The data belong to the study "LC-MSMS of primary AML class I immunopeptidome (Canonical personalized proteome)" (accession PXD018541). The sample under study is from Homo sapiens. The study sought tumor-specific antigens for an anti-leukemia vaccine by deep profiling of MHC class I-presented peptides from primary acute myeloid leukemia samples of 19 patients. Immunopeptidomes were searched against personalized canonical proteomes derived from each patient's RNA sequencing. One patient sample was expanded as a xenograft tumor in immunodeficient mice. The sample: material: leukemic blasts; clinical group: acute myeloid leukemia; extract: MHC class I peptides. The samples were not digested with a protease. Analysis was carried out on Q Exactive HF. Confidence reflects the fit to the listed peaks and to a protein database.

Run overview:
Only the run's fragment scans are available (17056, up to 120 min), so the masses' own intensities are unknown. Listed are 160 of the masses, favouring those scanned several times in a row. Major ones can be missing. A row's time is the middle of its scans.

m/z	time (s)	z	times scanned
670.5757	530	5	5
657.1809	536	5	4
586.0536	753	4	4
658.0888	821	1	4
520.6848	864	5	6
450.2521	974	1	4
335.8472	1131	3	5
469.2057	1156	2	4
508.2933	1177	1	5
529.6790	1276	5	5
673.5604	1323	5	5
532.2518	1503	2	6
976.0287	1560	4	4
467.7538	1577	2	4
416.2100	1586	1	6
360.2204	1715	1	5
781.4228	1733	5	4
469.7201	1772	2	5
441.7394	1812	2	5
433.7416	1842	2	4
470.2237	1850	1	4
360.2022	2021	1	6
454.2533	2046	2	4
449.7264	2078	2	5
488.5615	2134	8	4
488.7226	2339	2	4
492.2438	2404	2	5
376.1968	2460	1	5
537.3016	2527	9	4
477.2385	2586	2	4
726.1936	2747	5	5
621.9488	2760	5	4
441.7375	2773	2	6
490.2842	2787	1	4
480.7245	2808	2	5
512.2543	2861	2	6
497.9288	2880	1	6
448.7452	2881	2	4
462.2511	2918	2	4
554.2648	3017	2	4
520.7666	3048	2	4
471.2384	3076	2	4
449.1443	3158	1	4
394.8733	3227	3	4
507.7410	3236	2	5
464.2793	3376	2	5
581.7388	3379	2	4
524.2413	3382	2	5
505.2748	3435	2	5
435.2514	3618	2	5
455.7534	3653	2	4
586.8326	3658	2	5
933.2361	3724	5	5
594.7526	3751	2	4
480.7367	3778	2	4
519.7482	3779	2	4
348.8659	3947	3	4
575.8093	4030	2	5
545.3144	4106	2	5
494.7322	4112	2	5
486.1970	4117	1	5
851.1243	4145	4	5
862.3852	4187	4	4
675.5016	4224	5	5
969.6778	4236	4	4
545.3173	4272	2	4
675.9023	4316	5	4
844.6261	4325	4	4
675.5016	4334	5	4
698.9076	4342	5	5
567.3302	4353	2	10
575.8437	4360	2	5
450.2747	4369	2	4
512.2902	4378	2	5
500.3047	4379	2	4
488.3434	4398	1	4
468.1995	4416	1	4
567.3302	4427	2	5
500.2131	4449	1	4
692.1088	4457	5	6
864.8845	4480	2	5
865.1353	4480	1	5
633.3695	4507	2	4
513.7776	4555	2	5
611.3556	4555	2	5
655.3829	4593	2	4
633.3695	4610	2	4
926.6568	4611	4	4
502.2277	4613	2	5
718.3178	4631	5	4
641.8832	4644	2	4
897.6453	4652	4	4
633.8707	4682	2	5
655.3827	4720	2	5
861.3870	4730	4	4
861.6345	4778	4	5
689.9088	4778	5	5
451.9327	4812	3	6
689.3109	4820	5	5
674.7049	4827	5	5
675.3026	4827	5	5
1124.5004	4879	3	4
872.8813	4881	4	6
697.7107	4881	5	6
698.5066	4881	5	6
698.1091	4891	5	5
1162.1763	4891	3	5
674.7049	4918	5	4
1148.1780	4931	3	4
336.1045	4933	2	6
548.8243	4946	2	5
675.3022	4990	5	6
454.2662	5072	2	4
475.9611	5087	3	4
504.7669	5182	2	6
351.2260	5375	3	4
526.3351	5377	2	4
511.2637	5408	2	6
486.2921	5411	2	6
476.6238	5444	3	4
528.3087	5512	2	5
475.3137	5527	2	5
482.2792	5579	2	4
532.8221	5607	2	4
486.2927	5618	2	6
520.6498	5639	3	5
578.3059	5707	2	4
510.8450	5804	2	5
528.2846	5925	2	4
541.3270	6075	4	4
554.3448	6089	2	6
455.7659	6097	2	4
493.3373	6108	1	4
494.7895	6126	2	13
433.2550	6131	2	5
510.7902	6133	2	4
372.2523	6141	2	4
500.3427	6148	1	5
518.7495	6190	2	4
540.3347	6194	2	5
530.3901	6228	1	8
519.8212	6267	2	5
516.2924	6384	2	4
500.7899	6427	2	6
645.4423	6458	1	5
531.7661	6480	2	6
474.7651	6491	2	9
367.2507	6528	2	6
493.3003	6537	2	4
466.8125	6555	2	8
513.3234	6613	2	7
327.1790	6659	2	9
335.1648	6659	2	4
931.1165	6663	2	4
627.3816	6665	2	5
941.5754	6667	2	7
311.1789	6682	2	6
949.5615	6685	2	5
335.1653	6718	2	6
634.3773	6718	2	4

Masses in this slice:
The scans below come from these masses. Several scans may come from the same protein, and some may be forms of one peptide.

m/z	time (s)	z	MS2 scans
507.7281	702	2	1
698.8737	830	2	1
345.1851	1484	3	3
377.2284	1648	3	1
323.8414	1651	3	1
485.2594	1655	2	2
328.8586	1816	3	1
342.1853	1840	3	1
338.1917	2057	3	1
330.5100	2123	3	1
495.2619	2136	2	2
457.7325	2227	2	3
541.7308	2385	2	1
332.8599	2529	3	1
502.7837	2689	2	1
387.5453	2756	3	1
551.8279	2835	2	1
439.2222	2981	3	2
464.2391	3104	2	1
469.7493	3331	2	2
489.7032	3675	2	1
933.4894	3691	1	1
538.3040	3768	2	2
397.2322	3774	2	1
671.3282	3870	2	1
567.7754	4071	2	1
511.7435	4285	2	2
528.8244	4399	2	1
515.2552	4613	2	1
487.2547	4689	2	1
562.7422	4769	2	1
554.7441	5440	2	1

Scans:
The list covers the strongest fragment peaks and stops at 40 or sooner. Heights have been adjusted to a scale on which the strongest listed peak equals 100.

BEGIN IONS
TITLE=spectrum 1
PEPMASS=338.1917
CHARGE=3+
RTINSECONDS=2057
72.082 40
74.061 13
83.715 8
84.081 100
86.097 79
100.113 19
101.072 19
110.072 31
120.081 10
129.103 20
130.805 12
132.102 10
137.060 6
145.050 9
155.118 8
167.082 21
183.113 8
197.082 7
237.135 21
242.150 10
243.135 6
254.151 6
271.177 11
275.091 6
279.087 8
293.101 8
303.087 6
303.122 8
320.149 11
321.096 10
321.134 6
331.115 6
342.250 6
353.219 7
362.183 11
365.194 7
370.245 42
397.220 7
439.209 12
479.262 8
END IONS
Assigned peaks: 132.102 y1 | 397.220 y3 | 271.177 b3 | 370.245 b4 | 242.150 y2-H2O | 243.135 y2-NH3 | 479.262 y4-NH3 | 183.113 b2-NH3 | 254.151 b3-NH3 | 353.219 b4-NH3 | 342.250 a4 | 365.194 internal VHQ | 72.082 Imm-V | 84.081 Imm-K-NH3 | 86.097 Imm-L/I | 101.072 Imm-Q | 110.072 Imm-H
Putative peptide: KAAVM(ox)VHQL, probability 0.99

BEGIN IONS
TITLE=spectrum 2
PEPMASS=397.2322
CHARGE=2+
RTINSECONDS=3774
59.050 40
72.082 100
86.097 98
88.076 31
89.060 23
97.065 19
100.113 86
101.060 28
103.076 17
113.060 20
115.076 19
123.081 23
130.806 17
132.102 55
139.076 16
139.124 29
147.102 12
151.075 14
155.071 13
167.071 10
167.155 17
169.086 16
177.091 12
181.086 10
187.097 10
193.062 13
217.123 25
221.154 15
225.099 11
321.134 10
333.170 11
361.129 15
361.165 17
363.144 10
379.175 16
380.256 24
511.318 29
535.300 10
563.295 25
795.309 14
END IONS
Assigned peaks: 132.102 y1 | 225.099 b2 | 379.175 b4 | 563.295 b6 | 361.165 b4-H2O | 181.086 b4-H2O^2+ | 535.300 a6 | 72.082 Imm-V | 86.097 Imm-L/I
Putative peptide: SHGPIAVL, probability 0.95

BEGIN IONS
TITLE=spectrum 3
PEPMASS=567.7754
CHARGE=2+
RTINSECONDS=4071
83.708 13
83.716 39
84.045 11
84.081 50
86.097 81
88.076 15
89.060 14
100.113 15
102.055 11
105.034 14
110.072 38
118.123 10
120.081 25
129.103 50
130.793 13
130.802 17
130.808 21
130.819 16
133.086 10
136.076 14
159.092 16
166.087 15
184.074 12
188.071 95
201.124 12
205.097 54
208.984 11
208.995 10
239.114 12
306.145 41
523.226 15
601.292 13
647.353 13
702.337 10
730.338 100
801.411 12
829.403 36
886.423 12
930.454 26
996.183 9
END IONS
Assigned peaks: 205.097 y1 | 306.145 y2 | 601.292 b5 | 730.338 b6 | 829.403 b7 | 930.454 b8 | 702.337 a6 | 801.411 a7 | 84.045 Imm-E-H2O | 102.055 Imm-E | 159.092 Imm-W
Putative peptide: RTDEVEVTW, probability 0.99

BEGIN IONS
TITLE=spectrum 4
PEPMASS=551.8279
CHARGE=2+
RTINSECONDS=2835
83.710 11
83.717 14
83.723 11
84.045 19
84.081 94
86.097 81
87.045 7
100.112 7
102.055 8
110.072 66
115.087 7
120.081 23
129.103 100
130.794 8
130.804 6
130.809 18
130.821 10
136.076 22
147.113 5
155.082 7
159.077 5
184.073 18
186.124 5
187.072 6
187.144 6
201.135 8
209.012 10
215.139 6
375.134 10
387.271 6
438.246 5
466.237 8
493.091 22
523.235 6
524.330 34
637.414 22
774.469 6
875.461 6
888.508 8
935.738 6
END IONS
Assigned peaks: 387.271 y3 | 524.330 y4 | 637.414 y5 | 774.469 y6 | 888.508 y7 | 215.139 b2 | 466.237 b4 | 187.144 a2 | 438.246 a4 | 86.097 Imm-L/I | 110.072 Imm-H
Putative peptide: ITNHIHVRI, probability 0.99

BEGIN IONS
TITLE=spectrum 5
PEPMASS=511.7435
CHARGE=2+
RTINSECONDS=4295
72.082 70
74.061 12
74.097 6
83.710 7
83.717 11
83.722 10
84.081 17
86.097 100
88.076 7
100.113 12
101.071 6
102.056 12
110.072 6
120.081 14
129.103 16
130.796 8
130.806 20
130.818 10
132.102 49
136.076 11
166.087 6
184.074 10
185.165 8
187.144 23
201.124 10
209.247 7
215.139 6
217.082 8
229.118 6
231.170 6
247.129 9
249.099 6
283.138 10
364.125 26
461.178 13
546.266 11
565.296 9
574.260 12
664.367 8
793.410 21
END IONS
Assigned peaks: 132.102 y1 | 247.129 y2 | 249.099 b2 | 364.125 b3 | 461.178 b4 | 574.260 b5 | 229.118 y2-H2O | 546.266 a5 | 74.061 Imm-T | 86.097 Imm-L/I | 101.071 Imm-Q | 110.072 Imm-H
Putative peptide: (pyro)-QHDPLTTDL, probability 0.99

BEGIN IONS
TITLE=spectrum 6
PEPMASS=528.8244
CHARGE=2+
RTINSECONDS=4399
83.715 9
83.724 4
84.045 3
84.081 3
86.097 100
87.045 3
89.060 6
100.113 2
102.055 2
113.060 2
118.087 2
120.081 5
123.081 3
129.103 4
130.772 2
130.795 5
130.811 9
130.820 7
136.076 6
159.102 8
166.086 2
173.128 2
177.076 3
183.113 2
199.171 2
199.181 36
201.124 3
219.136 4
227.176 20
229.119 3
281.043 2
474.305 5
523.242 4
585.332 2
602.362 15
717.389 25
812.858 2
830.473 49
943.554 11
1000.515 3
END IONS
Assigned peaks: 118.087 y1 | 474.305 y4 | 602.362 y5 | 717.389 y6 | 830.473 y7 | 943.554 y8 | 227.176 b2 | 585.332 y5-NH3 | 199.181 a2 | 173.128 internal TV-CO | 183.113 internal TV-H2O | 201.124 internal TV | 229.119 internal LD | 84.045 Imm-Q-NH3 | 86.097 Imm-L/I
Putative peptide: ILLDQTVRV, probability 0.99

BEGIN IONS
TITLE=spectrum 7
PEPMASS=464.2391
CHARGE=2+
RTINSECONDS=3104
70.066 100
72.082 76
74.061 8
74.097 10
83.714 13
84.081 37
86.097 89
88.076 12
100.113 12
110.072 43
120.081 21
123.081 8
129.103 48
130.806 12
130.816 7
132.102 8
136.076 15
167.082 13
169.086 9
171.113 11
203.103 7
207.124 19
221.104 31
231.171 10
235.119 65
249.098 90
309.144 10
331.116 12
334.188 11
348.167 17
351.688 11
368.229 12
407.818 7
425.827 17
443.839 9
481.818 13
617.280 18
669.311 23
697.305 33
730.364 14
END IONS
Assigned peaks: 132.102 y1 | 231.171 y2 | 368.229 y3 | 249.098 b2 | 348.167 b3 | 697.305 b6 | 221.104 a2 | 669.311 a6 | 207.124 internal PH-CO | 235.119 internal PH | 334.188 internal PHV | 70.066 Imm-P | 72.082 Imm-V | 86.097 Imm-L/I | 110.072 Imm-H
Putative peptide: (pyro)-QHVDPHVL, probability 0.95

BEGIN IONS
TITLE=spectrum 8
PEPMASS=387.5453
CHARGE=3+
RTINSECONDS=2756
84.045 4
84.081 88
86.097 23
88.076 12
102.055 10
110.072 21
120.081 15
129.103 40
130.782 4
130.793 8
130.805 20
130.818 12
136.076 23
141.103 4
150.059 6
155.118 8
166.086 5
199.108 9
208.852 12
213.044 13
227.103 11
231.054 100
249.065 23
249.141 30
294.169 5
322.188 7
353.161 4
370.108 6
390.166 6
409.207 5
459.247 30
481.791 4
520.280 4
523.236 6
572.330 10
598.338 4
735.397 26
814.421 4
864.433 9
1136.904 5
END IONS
Assigned peaks: 166.086 y1 | 322.188 y2 | 459.247 y3 | 572.330 y4 | 735.397 y5 | 864.433 y6 | 409.207 b4-NH3 | 390.166 internal PEY | 84.045 Imm-E-H2O | 84.081 Imm-K-NH3 | 86.097 Imm-L/I | 102.055 Imm-E | 110.072 Imm-H | 120.081 Imm-F | 136.076 Imm-Y
Putative peptide: KAPEYLHRF, probability 0.99

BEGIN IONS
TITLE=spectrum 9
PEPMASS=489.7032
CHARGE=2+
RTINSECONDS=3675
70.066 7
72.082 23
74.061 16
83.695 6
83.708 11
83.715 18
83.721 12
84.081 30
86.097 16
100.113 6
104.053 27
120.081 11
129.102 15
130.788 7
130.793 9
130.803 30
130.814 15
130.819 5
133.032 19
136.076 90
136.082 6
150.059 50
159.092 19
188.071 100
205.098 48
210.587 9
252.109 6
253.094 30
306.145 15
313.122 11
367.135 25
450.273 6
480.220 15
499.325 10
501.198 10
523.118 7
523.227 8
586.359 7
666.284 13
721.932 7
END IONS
Assigned peaks: 150.059 y1 | 313.122 y2 | 253.094 b2 | 367.135 b3 | 480.220 b4 | 666.284 b6 | 86.097 Imm-L/I | 104.053 Imm-M | 136.076 Imm-Y
Putative peptide: DHNIADYM, probability 0.99

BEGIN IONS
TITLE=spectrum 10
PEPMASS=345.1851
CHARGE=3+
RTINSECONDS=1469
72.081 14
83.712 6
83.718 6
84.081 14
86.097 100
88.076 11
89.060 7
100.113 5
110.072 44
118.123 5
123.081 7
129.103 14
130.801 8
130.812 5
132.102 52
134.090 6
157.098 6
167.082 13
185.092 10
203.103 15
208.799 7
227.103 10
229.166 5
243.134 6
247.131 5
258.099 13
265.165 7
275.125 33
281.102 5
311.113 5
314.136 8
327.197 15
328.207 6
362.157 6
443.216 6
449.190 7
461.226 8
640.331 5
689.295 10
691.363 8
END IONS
Assigned peaks: 132.102 y1 | 275.125 b2 | 362.157 b3 | 461.226 b4 | 243.134 y2-H2O | 443.216 b4-H2O | 247.131 a2 | 157.098 internal SP-CO | 167.082 internal SP-H2O | 185.092 internal SP | 227.103 internal PE | 314.136 internal SPE | 72.081 Imm-V | 84.081 Imm-K-NH3 | 86.097 Imm-L/I | 110.072 Imm-H
Putative peptide: HHSVKSPEL, probability 0.99

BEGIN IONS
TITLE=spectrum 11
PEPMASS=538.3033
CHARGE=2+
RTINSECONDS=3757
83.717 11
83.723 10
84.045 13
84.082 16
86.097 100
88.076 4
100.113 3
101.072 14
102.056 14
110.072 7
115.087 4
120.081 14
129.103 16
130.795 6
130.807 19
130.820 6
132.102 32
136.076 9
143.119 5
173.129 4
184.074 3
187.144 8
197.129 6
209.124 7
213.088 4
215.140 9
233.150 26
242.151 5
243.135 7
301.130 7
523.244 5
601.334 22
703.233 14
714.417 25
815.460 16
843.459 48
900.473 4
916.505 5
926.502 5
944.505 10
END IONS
Assigned peaks: 132.102 y1 | 233.150 y2 | 215.140 b2 | 601.334 b5 | 714.417 b6 | 843.459 b7 | 944.505 b8 | 197.129 b2-H2O | 926.502 b8-H2O | 187.144 a2 | 815.460 a7 | 243.135 internal EL | 84.045 Imm-E-H2O | 86.097 Imm-L/I | 102.056 Imm-E
Putative peptide: LTRTELETL, probability 0.99

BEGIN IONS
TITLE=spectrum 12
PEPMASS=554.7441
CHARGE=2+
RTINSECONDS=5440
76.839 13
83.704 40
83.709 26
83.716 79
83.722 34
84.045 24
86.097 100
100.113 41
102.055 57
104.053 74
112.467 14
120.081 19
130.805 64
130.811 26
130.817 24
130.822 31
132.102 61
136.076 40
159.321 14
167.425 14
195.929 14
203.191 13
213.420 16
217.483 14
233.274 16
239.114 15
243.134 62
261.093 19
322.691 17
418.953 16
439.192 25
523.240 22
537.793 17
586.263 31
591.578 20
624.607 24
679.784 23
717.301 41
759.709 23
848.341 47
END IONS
Assigned peaks: 132.102 y1 | 239.114 b2 | 439.192 b4 | 586.263 b5 | 717.301 b6 | 848.341 b7 | 243.134 y2-H2O | 84.045 Imm-E-H2O | 86.097 Imm-L/I | 102.055 Imm-E | 104.053 Imm-M | 120.081 Imm-F
Putative peptide: THEAFMMEL, probability 0.99

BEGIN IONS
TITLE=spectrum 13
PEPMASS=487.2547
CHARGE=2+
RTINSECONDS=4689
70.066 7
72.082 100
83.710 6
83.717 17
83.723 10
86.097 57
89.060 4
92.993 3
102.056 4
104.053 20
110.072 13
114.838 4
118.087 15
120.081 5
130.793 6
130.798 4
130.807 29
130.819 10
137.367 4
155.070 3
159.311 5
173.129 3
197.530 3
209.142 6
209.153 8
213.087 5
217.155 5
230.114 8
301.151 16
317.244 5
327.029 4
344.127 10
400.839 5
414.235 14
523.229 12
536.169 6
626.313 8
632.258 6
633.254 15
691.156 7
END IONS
Assigned peaks: 118.087 y1 | 217.155 y2 | 230.114 b2 | 301.151 b3 | 414.235 b4 | 626.313 b6 | 213.087 b2-NH3 | 344.127 internal PDM | 70.066 Imm-P | 72.082 Imm-V | 86.097 Imm-L/I | 104.053 Imm-M
Putative peptide: TQALPDMVV, probability 0.99

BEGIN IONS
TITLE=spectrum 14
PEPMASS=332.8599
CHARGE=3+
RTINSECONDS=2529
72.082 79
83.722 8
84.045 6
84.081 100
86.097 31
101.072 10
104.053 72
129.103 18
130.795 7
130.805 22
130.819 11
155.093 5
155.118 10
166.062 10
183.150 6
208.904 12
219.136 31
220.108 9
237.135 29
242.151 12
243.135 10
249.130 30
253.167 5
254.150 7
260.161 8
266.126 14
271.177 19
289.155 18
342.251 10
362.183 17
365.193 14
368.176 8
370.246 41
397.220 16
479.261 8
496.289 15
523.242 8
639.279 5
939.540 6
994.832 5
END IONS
Relative to scan 1, this peptide measures about 16.00 Da lighter. The peaks in common include that scan's b3, b4 and y3.
Assigned peaks: 260.161 y2 | 397.220 y3 | 496.289 y4 | 271.177 b3 | 370.246 b4 | 242.151 y2-H2O | 243.135 y2-NH3 | 479.261 y4-NH3 | 253.167 b3-H2O | 254.150 b3-NH3 | 342.251 a4 | 237.135 internal VH | 266.126 internal HQ | 365.193 internal VHQ | 368.176 internal MVH | 72.082 Imm-V | 84.045 Imm-Q-NH3 | 84.081 Imm-K-NH3 | 86.097 Imm-L/I | 101.072 Imm-Q | 104.053 Imm-M
Putative peptide: KAAVMVHQL, probability 0.99

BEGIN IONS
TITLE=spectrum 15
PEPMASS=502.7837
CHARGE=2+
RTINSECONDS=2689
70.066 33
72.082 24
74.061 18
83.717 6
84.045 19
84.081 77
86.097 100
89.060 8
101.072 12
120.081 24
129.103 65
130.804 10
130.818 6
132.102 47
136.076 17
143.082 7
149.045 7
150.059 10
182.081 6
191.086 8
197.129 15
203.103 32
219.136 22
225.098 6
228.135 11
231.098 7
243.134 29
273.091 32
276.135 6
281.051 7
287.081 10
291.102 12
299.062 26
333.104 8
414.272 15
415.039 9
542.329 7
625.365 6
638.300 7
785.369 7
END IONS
Assigned peaks: 132.102 y1 | 414.272 b4 | 542.329 b5 | 243.134 y2-H2O | 625.365 b6-H2O | 74.061 Imm-T | 84.045 Imm-E-H2O | 84.081 Imm-K-NH3 | 86.097 Imm-L/I | 101.072 Imm-Q
Putative peptide: KTAIQTTEI, probability 0.90

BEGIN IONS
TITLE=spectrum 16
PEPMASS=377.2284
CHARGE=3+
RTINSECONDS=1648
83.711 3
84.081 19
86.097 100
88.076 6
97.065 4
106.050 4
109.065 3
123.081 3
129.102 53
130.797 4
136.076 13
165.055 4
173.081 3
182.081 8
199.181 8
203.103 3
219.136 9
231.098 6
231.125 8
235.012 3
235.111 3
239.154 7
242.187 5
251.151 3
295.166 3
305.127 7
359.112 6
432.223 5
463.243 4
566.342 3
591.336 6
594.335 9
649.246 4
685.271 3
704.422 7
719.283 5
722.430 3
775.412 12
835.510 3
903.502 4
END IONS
Assigned peaks: 182.081 y1 | 295.166 y2 | 432.223 y3 | 775.412 y6 | 903.502 y7 | 835.510 b7 | 199.181 a2 | 242.187 internal LK | 251.151 internal HI | 84.081 Imm-K-NH3 | 86.097 Imm-L/I | 136.076 Imm-Y
Putative peptide: ILKTNKHIY, probability 0.99

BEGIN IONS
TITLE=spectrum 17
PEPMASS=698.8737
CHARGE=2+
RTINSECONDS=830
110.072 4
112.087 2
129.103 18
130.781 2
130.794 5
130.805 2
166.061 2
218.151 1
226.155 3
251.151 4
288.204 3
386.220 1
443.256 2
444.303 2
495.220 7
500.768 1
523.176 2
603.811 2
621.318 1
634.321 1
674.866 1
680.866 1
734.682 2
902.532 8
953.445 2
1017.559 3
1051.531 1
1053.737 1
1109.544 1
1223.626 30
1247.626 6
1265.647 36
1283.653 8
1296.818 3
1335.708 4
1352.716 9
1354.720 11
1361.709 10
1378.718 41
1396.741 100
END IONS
Assigned peaks: 288.204 y2 | 444.303 y3 | 902.532 y7 | 1017.559 y8 | 1283.653 y10 | 251.151 b2 | 495.220 b4 | 953.445 b8 | 1109.544 b9 | 1265.647 b10 | 443.256 y7-NH3^2+ | 500.768 y8-NH3^2+ | 1247.626 b10-H2O | 1396.741 p | 110.072 Imm-H | 112.087 Imm-R-NH3
Putative peptide: IHEDSTNRRRL, probability 0.99

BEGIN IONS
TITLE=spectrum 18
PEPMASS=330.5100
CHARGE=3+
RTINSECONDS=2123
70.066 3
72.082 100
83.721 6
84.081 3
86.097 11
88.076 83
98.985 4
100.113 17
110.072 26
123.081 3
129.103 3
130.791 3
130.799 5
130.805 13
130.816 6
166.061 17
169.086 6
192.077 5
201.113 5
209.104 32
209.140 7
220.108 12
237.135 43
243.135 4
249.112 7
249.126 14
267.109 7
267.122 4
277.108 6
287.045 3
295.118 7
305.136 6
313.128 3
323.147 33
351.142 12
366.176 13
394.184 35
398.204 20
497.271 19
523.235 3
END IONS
Assigned peaks: 398.204 y3 | 497.271 y4 | 209.104 b2 | 323.147 b3 | 394.184 b4 | 243.135 y2-H2O | 305.136 b3-H2O | 209.140 internal VH-CO | 237.135 internal VH | 267.109 internal HE | 366.176 internal VHE | 72.082 Imm-V | 86.097 Imm-L/I | 110.072 Imm-H
Putative peptide: AHNAVVHEL, probability 0.99

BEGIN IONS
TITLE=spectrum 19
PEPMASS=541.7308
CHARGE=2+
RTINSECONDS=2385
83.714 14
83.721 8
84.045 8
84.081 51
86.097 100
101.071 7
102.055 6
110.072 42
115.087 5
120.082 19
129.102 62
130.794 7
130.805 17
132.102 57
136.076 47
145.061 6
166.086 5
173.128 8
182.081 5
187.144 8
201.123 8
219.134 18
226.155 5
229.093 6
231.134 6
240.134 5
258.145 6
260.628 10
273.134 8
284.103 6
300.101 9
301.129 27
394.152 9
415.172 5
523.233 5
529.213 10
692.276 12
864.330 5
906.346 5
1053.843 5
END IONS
Assigned peaks: 132.102 y1 | 219.134 y2 | 301.129 b2 | 415.172 b3 | 529.213 b4 | 692.276 b5 | 864.330 b7 | 201.123 y2-H2O | 258.145 y3-H2O | 273.134 a2 | 145.061 internal GS | 229.093 internal NN | 86.097 Imm-L/I | 110.072 Imm-H | 136.076 Imm-Y
Putative peptide: YHNNYDGSL, probability 0.99

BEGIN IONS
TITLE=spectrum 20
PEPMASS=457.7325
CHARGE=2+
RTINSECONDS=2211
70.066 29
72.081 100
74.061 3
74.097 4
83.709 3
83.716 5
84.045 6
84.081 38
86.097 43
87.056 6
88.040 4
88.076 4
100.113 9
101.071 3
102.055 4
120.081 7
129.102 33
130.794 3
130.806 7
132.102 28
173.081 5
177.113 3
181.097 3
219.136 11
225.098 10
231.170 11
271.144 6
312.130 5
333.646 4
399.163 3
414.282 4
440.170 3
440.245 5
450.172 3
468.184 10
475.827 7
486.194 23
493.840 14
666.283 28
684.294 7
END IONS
Assigned peaks: 132.102 y1 | 231.170 y2 | 225.098 b2 | 312.130 b3 | 399.163 b4 | 486.194 b5 | 684.294 b7 | 468.184 b5-H2O | 666.283 b7-H2O | 333.646 b7-H2O^2+ | 70.066 Imm-P | 72.081 Imm-V | 74.061 Imm-T | 86.097 Imm-L/I
Putative peptide: SHSSSPTVL, probability 0.99

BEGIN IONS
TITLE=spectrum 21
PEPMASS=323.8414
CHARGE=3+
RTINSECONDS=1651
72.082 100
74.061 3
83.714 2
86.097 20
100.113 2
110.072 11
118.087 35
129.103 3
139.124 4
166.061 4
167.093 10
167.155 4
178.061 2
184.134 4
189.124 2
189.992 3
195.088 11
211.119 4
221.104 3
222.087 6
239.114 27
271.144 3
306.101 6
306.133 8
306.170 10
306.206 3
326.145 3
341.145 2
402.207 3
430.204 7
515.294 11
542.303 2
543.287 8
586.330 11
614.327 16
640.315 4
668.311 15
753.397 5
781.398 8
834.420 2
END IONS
Assigned peaks: 118.087 y1 | 189.124 y2 | 239.114 b2 | 326.145 b3 | 668.311 b6 | 781.398 b7 | 221.104 b2-H2O | 834.420 b8-H2O | 74.061 a1 | 211.119 a2 | 640.315 a6 | 753.397 a7 | 430.204 internal SGRE | 72.082 Imm-V | 86.097 Imm-L/I | 110.072 Imm-H
Putative peptide: THSGREIAV, probability 0.99

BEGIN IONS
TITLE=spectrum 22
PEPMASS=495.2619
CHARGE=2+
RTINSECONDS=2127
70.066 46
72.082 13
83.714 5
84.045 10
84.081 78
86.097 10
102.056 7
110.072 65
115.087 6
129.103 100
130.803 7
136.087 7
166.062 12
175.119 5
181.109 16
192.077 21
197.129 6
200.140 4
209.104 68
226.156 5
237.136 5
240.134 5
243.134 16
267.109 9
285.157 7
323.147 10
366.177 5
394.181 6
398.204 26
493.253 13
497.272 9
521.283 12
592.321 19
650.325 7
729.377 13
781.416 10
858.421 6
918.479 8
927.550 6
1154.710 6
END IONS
Same neutral mass as scan 18, in a different charge state and at about the same time. The peaks in common include scan 18's b2, b3, b4, y3 and y4.
Assigned peaks: 398.204 y3 | 497.272 y4 | 781.416 y7 | 918.479 y8 | 209.104 b2 | 323.147 b3 | 394.181 b4 | 493.253 b5 | 592.321 b6 | 729.377 b7 | 858.421 b8 | 243.134 y2-H2O | 240.134 y4-H2O^2+ | 181.109 a2 | 237.136 internal VH | 267.109 internal HE | 285.157 internal NAV | 366.177 internal VHE | 72.082 Imm-V | 84.045 Imm-E-H2O | 86.097 Imm-L/I | 102.056 Imm-E | 110.072 Imm-H
Putative peptide: AHNAVVHEL, probability 0.99

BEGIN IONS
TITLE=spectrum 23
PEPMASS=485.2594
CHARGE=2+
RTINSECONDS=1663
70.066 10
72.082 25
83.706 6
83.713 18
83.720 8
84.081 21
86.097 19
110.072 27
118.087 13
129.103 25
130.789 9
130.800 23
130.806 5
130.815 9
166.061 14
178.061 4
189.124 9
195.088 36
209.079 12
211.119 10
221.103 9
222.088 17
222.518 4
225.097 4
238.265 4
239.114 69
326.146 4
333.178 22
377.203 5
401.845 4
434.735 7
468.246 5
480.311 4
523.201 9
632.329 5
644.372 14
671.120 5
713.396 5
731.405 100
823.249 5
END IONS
Same neutral mass as scan 21, in a different charge state and at about the same time. Recurring here: that scan's b2, b3, y1 and y2.
Assigned peaks: 118.087 y1 | 189.124 y2 | 644.372 y6 | 731.405 y7 | 434.735 y8^2+ | 239.114 b2 | 326.146 b3 | 713.396 y7-H2O | 221.103 b2-H2O | 211.119 a2 | 225.097 internal HS | 72.082 Imm-V | 86.097 Imm-L/I | 110.072 Imm-H
Putative peptide: THSGREIAV, probability 0.99

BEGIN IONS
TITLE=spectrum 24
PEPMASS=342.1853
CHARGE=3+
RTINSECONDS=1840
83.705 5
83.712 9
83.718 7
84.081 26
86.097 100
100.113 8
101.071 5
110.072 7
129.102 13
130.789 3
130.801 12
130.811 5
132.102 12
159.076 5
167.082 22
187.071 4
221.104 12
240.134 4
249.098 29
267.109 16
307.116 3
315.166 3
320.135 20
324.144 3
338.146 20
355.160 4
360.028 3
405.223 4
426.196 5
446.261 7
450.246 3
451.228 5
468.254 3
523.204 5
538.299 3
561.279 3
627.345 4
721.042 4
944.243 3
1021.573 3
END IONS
Assigned peaks: 132.102 y1 | 446.261 y4 | 267.109 b2 | 338.146 b3 | 451.228 b4 | 249.098 b2-H2O | 320.135 b3-H2O | 561.279 b5-H2O | 159.076 internal DA-CO | 187.071 internal DA | 315.166 internal KDA | 450.246 internal HALQ | 84.081 Imm-K-NH3 | 86.097 Imm-L/I | 101.071 Imm-Q | 110.072 Imm-H
Putative peptide: EHALQKDAL, probability 0.99

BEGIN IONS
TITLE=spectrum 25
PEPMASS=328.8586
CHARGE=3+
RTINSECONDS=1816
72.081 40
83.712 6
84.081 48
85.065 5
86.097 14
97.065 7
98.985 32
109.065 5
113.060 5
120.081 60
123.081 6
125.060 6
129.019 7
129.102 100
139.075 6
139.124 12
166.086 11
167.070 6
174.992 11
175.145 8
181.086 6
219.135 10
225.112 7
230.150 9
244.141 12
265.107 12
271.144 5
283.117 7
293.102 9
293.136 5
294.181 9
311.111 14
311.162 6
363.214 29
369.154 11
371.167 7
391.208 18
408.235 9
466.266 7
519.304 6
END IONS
Assigned peaks: 166.086 y1 | 294.181 y2 | 466.266 y4 | 244.141 b2 | 391.208 b3 | 519.304 b4 | 363.214 a3 | 84.081 Imm-K-NH3 | 120.081 Imm-F
Putative peptide: RSFKATKF, probability 0.98

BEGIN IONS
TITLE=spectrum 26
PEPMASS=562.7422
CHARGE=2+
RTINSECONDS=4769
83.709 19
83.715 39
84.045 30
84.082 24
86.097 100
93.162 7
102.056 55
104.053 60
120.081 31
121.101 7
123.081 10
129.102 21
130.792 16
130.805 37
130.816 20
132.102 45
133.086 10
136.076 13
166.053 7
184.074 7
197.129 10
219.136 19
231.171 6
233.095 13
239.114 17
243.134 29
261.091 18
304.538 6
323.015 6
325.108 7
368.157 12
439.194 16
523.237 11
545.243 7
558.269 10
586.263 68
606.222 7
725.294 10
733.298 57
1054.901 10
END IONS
Compared with scan 12, this peptide measures about 16.00 Da heavier. Shared peaks include scan 12's b2, b4, b5 and y1. Moved by the same mass: that scan's b6 to 733.298.
Assigned peaks: 132.102 y1 | 239.114 b2 | 368.157 b3 | 439.194 b4 | 586.263 b5 | 733.298 b6 | 243.134 y2-H2O | 558.269 a5 | 233.095 internal ME-CO | 261.091 internal ME | 84.045 Imm-E-H2O | 86.097 Imm-L/I | 102.056 Imm-E | 104.053 Imm-M | 120.081 Imm-F
Putative peptide: THEAFM(ox)MEL, probability 0.98

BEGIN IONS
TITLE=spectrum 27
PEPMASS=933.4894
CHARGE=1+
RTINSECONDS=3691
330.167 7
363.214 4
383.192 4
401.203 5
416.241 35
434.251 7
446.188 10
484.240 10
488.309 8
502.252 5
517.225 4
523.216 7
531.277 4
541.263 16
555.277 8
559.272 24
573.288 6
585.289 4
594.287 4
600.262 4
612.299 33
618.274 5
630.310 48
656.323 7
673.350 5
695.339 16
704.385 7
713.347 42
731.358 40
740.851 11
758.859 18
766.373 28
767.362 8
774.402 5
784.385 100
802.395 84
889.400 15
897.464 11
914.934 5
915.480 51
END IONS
Assigned peaks: 488.309 y5 | 704.385 y7 | 446.188 b4 | 559.272 b5 | 630.310 b6 | 731.358 b7 | 802.395 b8 | 541.263 b5-H2O | 612.299 b6-H2O | 713.347 b7-H2O | 784.385 b8-H2O | 531.277 a5 | 774.402 a8 | 915.480 p-H2O | 330.167 internal SEL | 401.203 internal SELA
Putative peptide: TQSELATAL, probability 0.85; or TEQSIATAI, probability 0.15
Another sequence also explains some of the peaks.

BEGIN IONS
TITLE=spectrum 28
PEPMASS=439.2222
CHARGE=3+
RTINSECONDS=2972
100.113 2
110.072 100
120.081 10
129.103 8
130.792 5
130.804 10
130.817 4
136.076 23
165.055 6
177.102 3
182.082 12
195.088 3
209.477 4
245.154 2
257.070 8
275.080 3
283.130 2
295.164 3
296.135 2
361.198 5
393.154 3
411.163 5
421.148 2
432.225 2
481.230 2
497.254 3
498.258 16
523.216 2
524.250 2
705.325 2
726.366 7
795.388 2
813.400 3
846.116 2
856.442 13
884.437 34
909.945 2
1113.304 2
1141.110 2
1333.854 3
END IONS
Assigned peaks: 182.082 y1 | 295.164 y2 | 432.225 y3 | 705.325 y6 | 361.198 b3 | 498.258 b4 | 726.366 b6 | 813.400 b7 | 884.437 b8 | 481.230 b4-NH3 | 795.388 b7-H2O | 177.102 a2 | 856.442 a8 | 296.135 internal SAH | 411.163 internal DSAH | 110.072 Imm-H | 120.081 Imm-F | 136.076 Imm-Y
Putative peptide: GFRHIDSAHLY, probability 0.99

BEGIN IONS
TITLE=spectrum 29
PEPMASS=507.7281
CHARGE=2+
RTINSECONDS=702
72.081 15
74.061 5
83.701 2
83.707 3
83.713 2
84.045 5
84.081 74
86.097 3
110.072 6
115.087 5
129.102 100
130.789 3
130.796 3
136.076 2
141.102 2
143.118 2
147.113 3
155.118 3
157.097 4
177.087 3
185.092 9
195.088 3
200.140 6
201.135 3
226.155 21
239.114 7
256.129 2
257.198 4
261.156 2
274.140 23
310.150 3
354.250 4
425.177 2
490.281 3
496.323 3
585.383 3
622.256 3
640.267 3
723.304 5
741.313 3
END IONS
Assigned peaks: 177.087 y2 | 274.140 y3 | 239.114 b2 | 310.150 b3 | 425.177 b4 | 640.267 b6 | 741.313 b7 | 256.129 y3-H2O | 622.256 b6-H2O | 723.304 b7-H2O | 74.061 a1 | 84.045 Imm-Q-NH3 | 110.072 Imm-H
Putative peptide: THADSQTPSA, probability 0.99

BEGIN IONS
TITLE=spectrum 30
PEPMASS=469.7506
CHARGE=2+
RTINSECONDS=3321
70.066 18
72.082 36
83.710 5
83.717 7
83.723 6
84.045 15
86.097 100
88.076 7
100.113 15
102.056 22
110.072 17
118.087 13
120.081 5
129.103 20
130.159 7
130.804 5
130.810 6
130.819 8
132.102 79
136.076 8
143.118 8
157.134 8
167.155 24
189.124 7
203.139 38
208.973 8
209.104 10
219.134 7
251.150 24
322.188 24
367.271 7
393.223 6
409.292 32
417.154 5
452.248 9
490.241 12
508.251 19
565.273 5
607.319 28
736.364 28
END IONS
Assigned peaks: 132.102 y1 | 203.139 y2 | 251.150 b2 | 322.188 b3 | 393.223 b4 | 508.251 b5 | 607.319 b6 | 736.364 b7 | 490.241 b5-H2O | 209.104 internal HA | 72.082 Imm-V | 84.045 Imm-E-H2O | 86.097 Imm-L/I | 102.056 Imm-E | 110.072 Imm-H
Putative peptide: LHAADVEAL, probability 0.99

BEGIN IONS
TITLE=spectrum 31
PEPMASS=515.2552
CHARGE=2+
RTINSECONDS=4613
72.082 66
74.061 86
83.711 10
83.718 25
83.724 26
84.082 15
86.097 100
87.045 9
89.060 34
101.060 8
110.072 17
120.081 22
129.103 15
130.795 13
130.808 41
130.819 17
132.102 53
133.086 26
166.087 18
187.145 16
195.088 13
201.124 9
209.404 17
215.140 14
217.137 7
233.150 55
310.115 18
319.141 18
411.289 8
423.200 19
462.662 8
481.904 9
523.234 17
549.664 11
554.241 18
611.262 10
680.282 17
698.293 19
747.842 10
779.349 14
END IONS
Assigned peaks: 132.102 y1 | 233.150 y2 | 195.088 b2 | 310.115 b3 | 423.200 b4 | 554.241 b5 | 611.262 b6 | 698.293 b7 | 215.140 y2-H2O | 680.282 b7-H2O | 779.349 b8-H2O | 201.124 internal VT | 72.082 Imm-V | 74.061 Imm-T | 86.097 Imm-L/I | 110.072 Imm-H
Putative peptide: GHDLMGSVTL, probability 0.99

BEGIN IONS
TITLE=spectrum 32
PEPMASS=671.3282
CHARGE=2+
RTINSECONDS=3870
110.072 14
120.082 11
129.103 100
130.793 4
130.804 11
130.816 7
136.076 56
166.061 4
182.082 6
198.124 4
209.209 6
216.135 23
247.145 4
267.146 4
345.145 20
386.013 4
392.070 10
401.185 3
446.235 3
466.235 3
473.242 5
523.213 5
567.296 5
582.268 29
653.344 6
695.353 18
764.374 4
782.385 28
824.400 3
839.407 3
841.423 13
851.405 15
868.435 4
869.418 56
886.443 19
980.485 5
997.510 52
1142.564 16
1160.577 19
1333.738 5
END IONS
Assigned peaks: 182.082 y1 | 345.145 y2 | 473.242 y3 | 582.268 b4 | 695.353 b5 | 782.385 b6 | 869.418 b7 | 997.510 b8 | 1160.577 b9 | 764.374 b6-H2O | 851.405 b7-H2O | 980.485 b8-NH3 | 1142.564 b9-H2O | 841.423 a7 | 198.124 internal SK-H2O | 216.135 internal SK | 120.082 Imm-F | 136.076 Imm-Y
Putative peptide: RFYDLSSKYY, probability 0.99

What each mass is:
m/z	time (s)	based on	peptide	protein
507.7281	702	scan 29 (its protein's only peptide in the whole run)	THADSQTPSA	PTPRC (rests on one peptide)
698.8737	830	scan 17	IHEDSTNRRRL	HSP90AB1
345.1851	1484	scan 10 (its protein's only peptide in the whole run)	HHSVKSPEL	C9orf43 (rests on one peptide)
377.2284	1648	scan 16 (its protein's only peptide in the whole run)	ILKTNKHIY	EDRF1 (rests on one peptide)
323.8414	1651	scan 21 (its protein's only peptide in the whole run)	THSGREIAV	DYNC1I2 (rests on one peptide)
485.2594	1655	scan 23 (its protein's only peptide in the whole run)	THSGREIAV	DYNC1I2 (rests on one peptide)
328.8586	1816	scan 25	RSFKATKF	PRPF8
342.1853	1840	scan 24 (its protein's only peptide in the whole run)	EHALQKDAL	SMC4 (rests on one peptide)
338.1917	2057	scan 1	KAAVM(ox)VHQL	CTNNB1
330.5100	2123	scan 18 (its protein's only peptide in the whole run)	AHNAVVHEL	NFKBIZ (rests on one peptide)
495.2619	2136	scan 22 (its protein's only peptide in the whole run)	AHNAVVHEL	NFKBIZ (rests on one peptide)
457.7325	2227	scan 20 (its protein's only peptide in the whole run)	SHSSSPTVL	RUNX2 (rests on one peptide)
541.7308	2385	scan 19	YHNNYDGSL	MCM2
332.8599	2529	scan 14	KAAVMVHQL	CTNNB1
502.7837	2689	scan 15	KTAIQTTEI	UTRN
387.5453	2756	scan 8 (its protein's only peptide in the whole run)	KAPEYLHRF	G3BP2 (rests on one peptide)
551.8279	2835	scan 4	ITNHIHVRI	MCM2
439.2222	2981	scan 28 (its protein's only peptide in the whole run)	GFRHIDSAHLY	AKR1C1 (or a close relative) (rests on one peptide)
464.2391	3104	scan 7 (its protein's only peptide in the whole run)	(pyro)-QHVDPHVL	ATP11B (rests on one peptide)
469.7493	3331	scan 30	LHAADVEAL	TPR
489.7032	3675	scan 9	DHNIADYM	PRPF8
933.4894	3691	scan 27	TQSELATAL	UBL7
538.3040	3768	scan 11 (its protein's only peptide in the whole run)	LTRTELETL	DNAJC1 (rests on one peptide)
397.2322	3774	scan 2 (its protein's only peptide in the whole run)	SHGPIAVL	CDK13 (rests on one peptide)
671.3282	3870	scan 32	RFYDLSSKYY	PSMD13
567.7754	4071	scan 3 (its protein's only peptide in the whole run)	RTDEVEVTW	OSGEP (rests on one peptide)
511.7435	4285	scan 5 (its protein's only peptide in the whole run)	(pyro)-QHDPLTTDL	CXXC1 (rests on one peptide)
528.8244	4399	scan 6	ILLDQTVRV	VIRMA
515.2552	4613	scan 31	GHDLMGSVTL	NISCH
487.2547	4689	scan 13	TQALPDMVV	NDRG1
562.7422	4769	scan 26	THEAFM(ox)MEL	UTRN
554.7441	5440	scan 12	THEAFMMEL	UTRN

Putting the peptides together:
- Scans 4 and 19: 2 peptides of DNA replication licensing factor MCM2 (MCM2, P49736). These scans cover residues 277-285 and 418-426 of its 904 residues.
- Scans 9 and 25: 2 peptides of Pre-mRNA-processing-splicing factor 8 (PRPF8, Q6P2Q9). These scans cover residues 474-481 and 1002-1009 of its 2335 residues.
- Scans 12, 15 and 26: 2 peptides of Utrophin (UTRN, P46939). These scans cover residues 351-359 and 707-715 of its 3433 residues.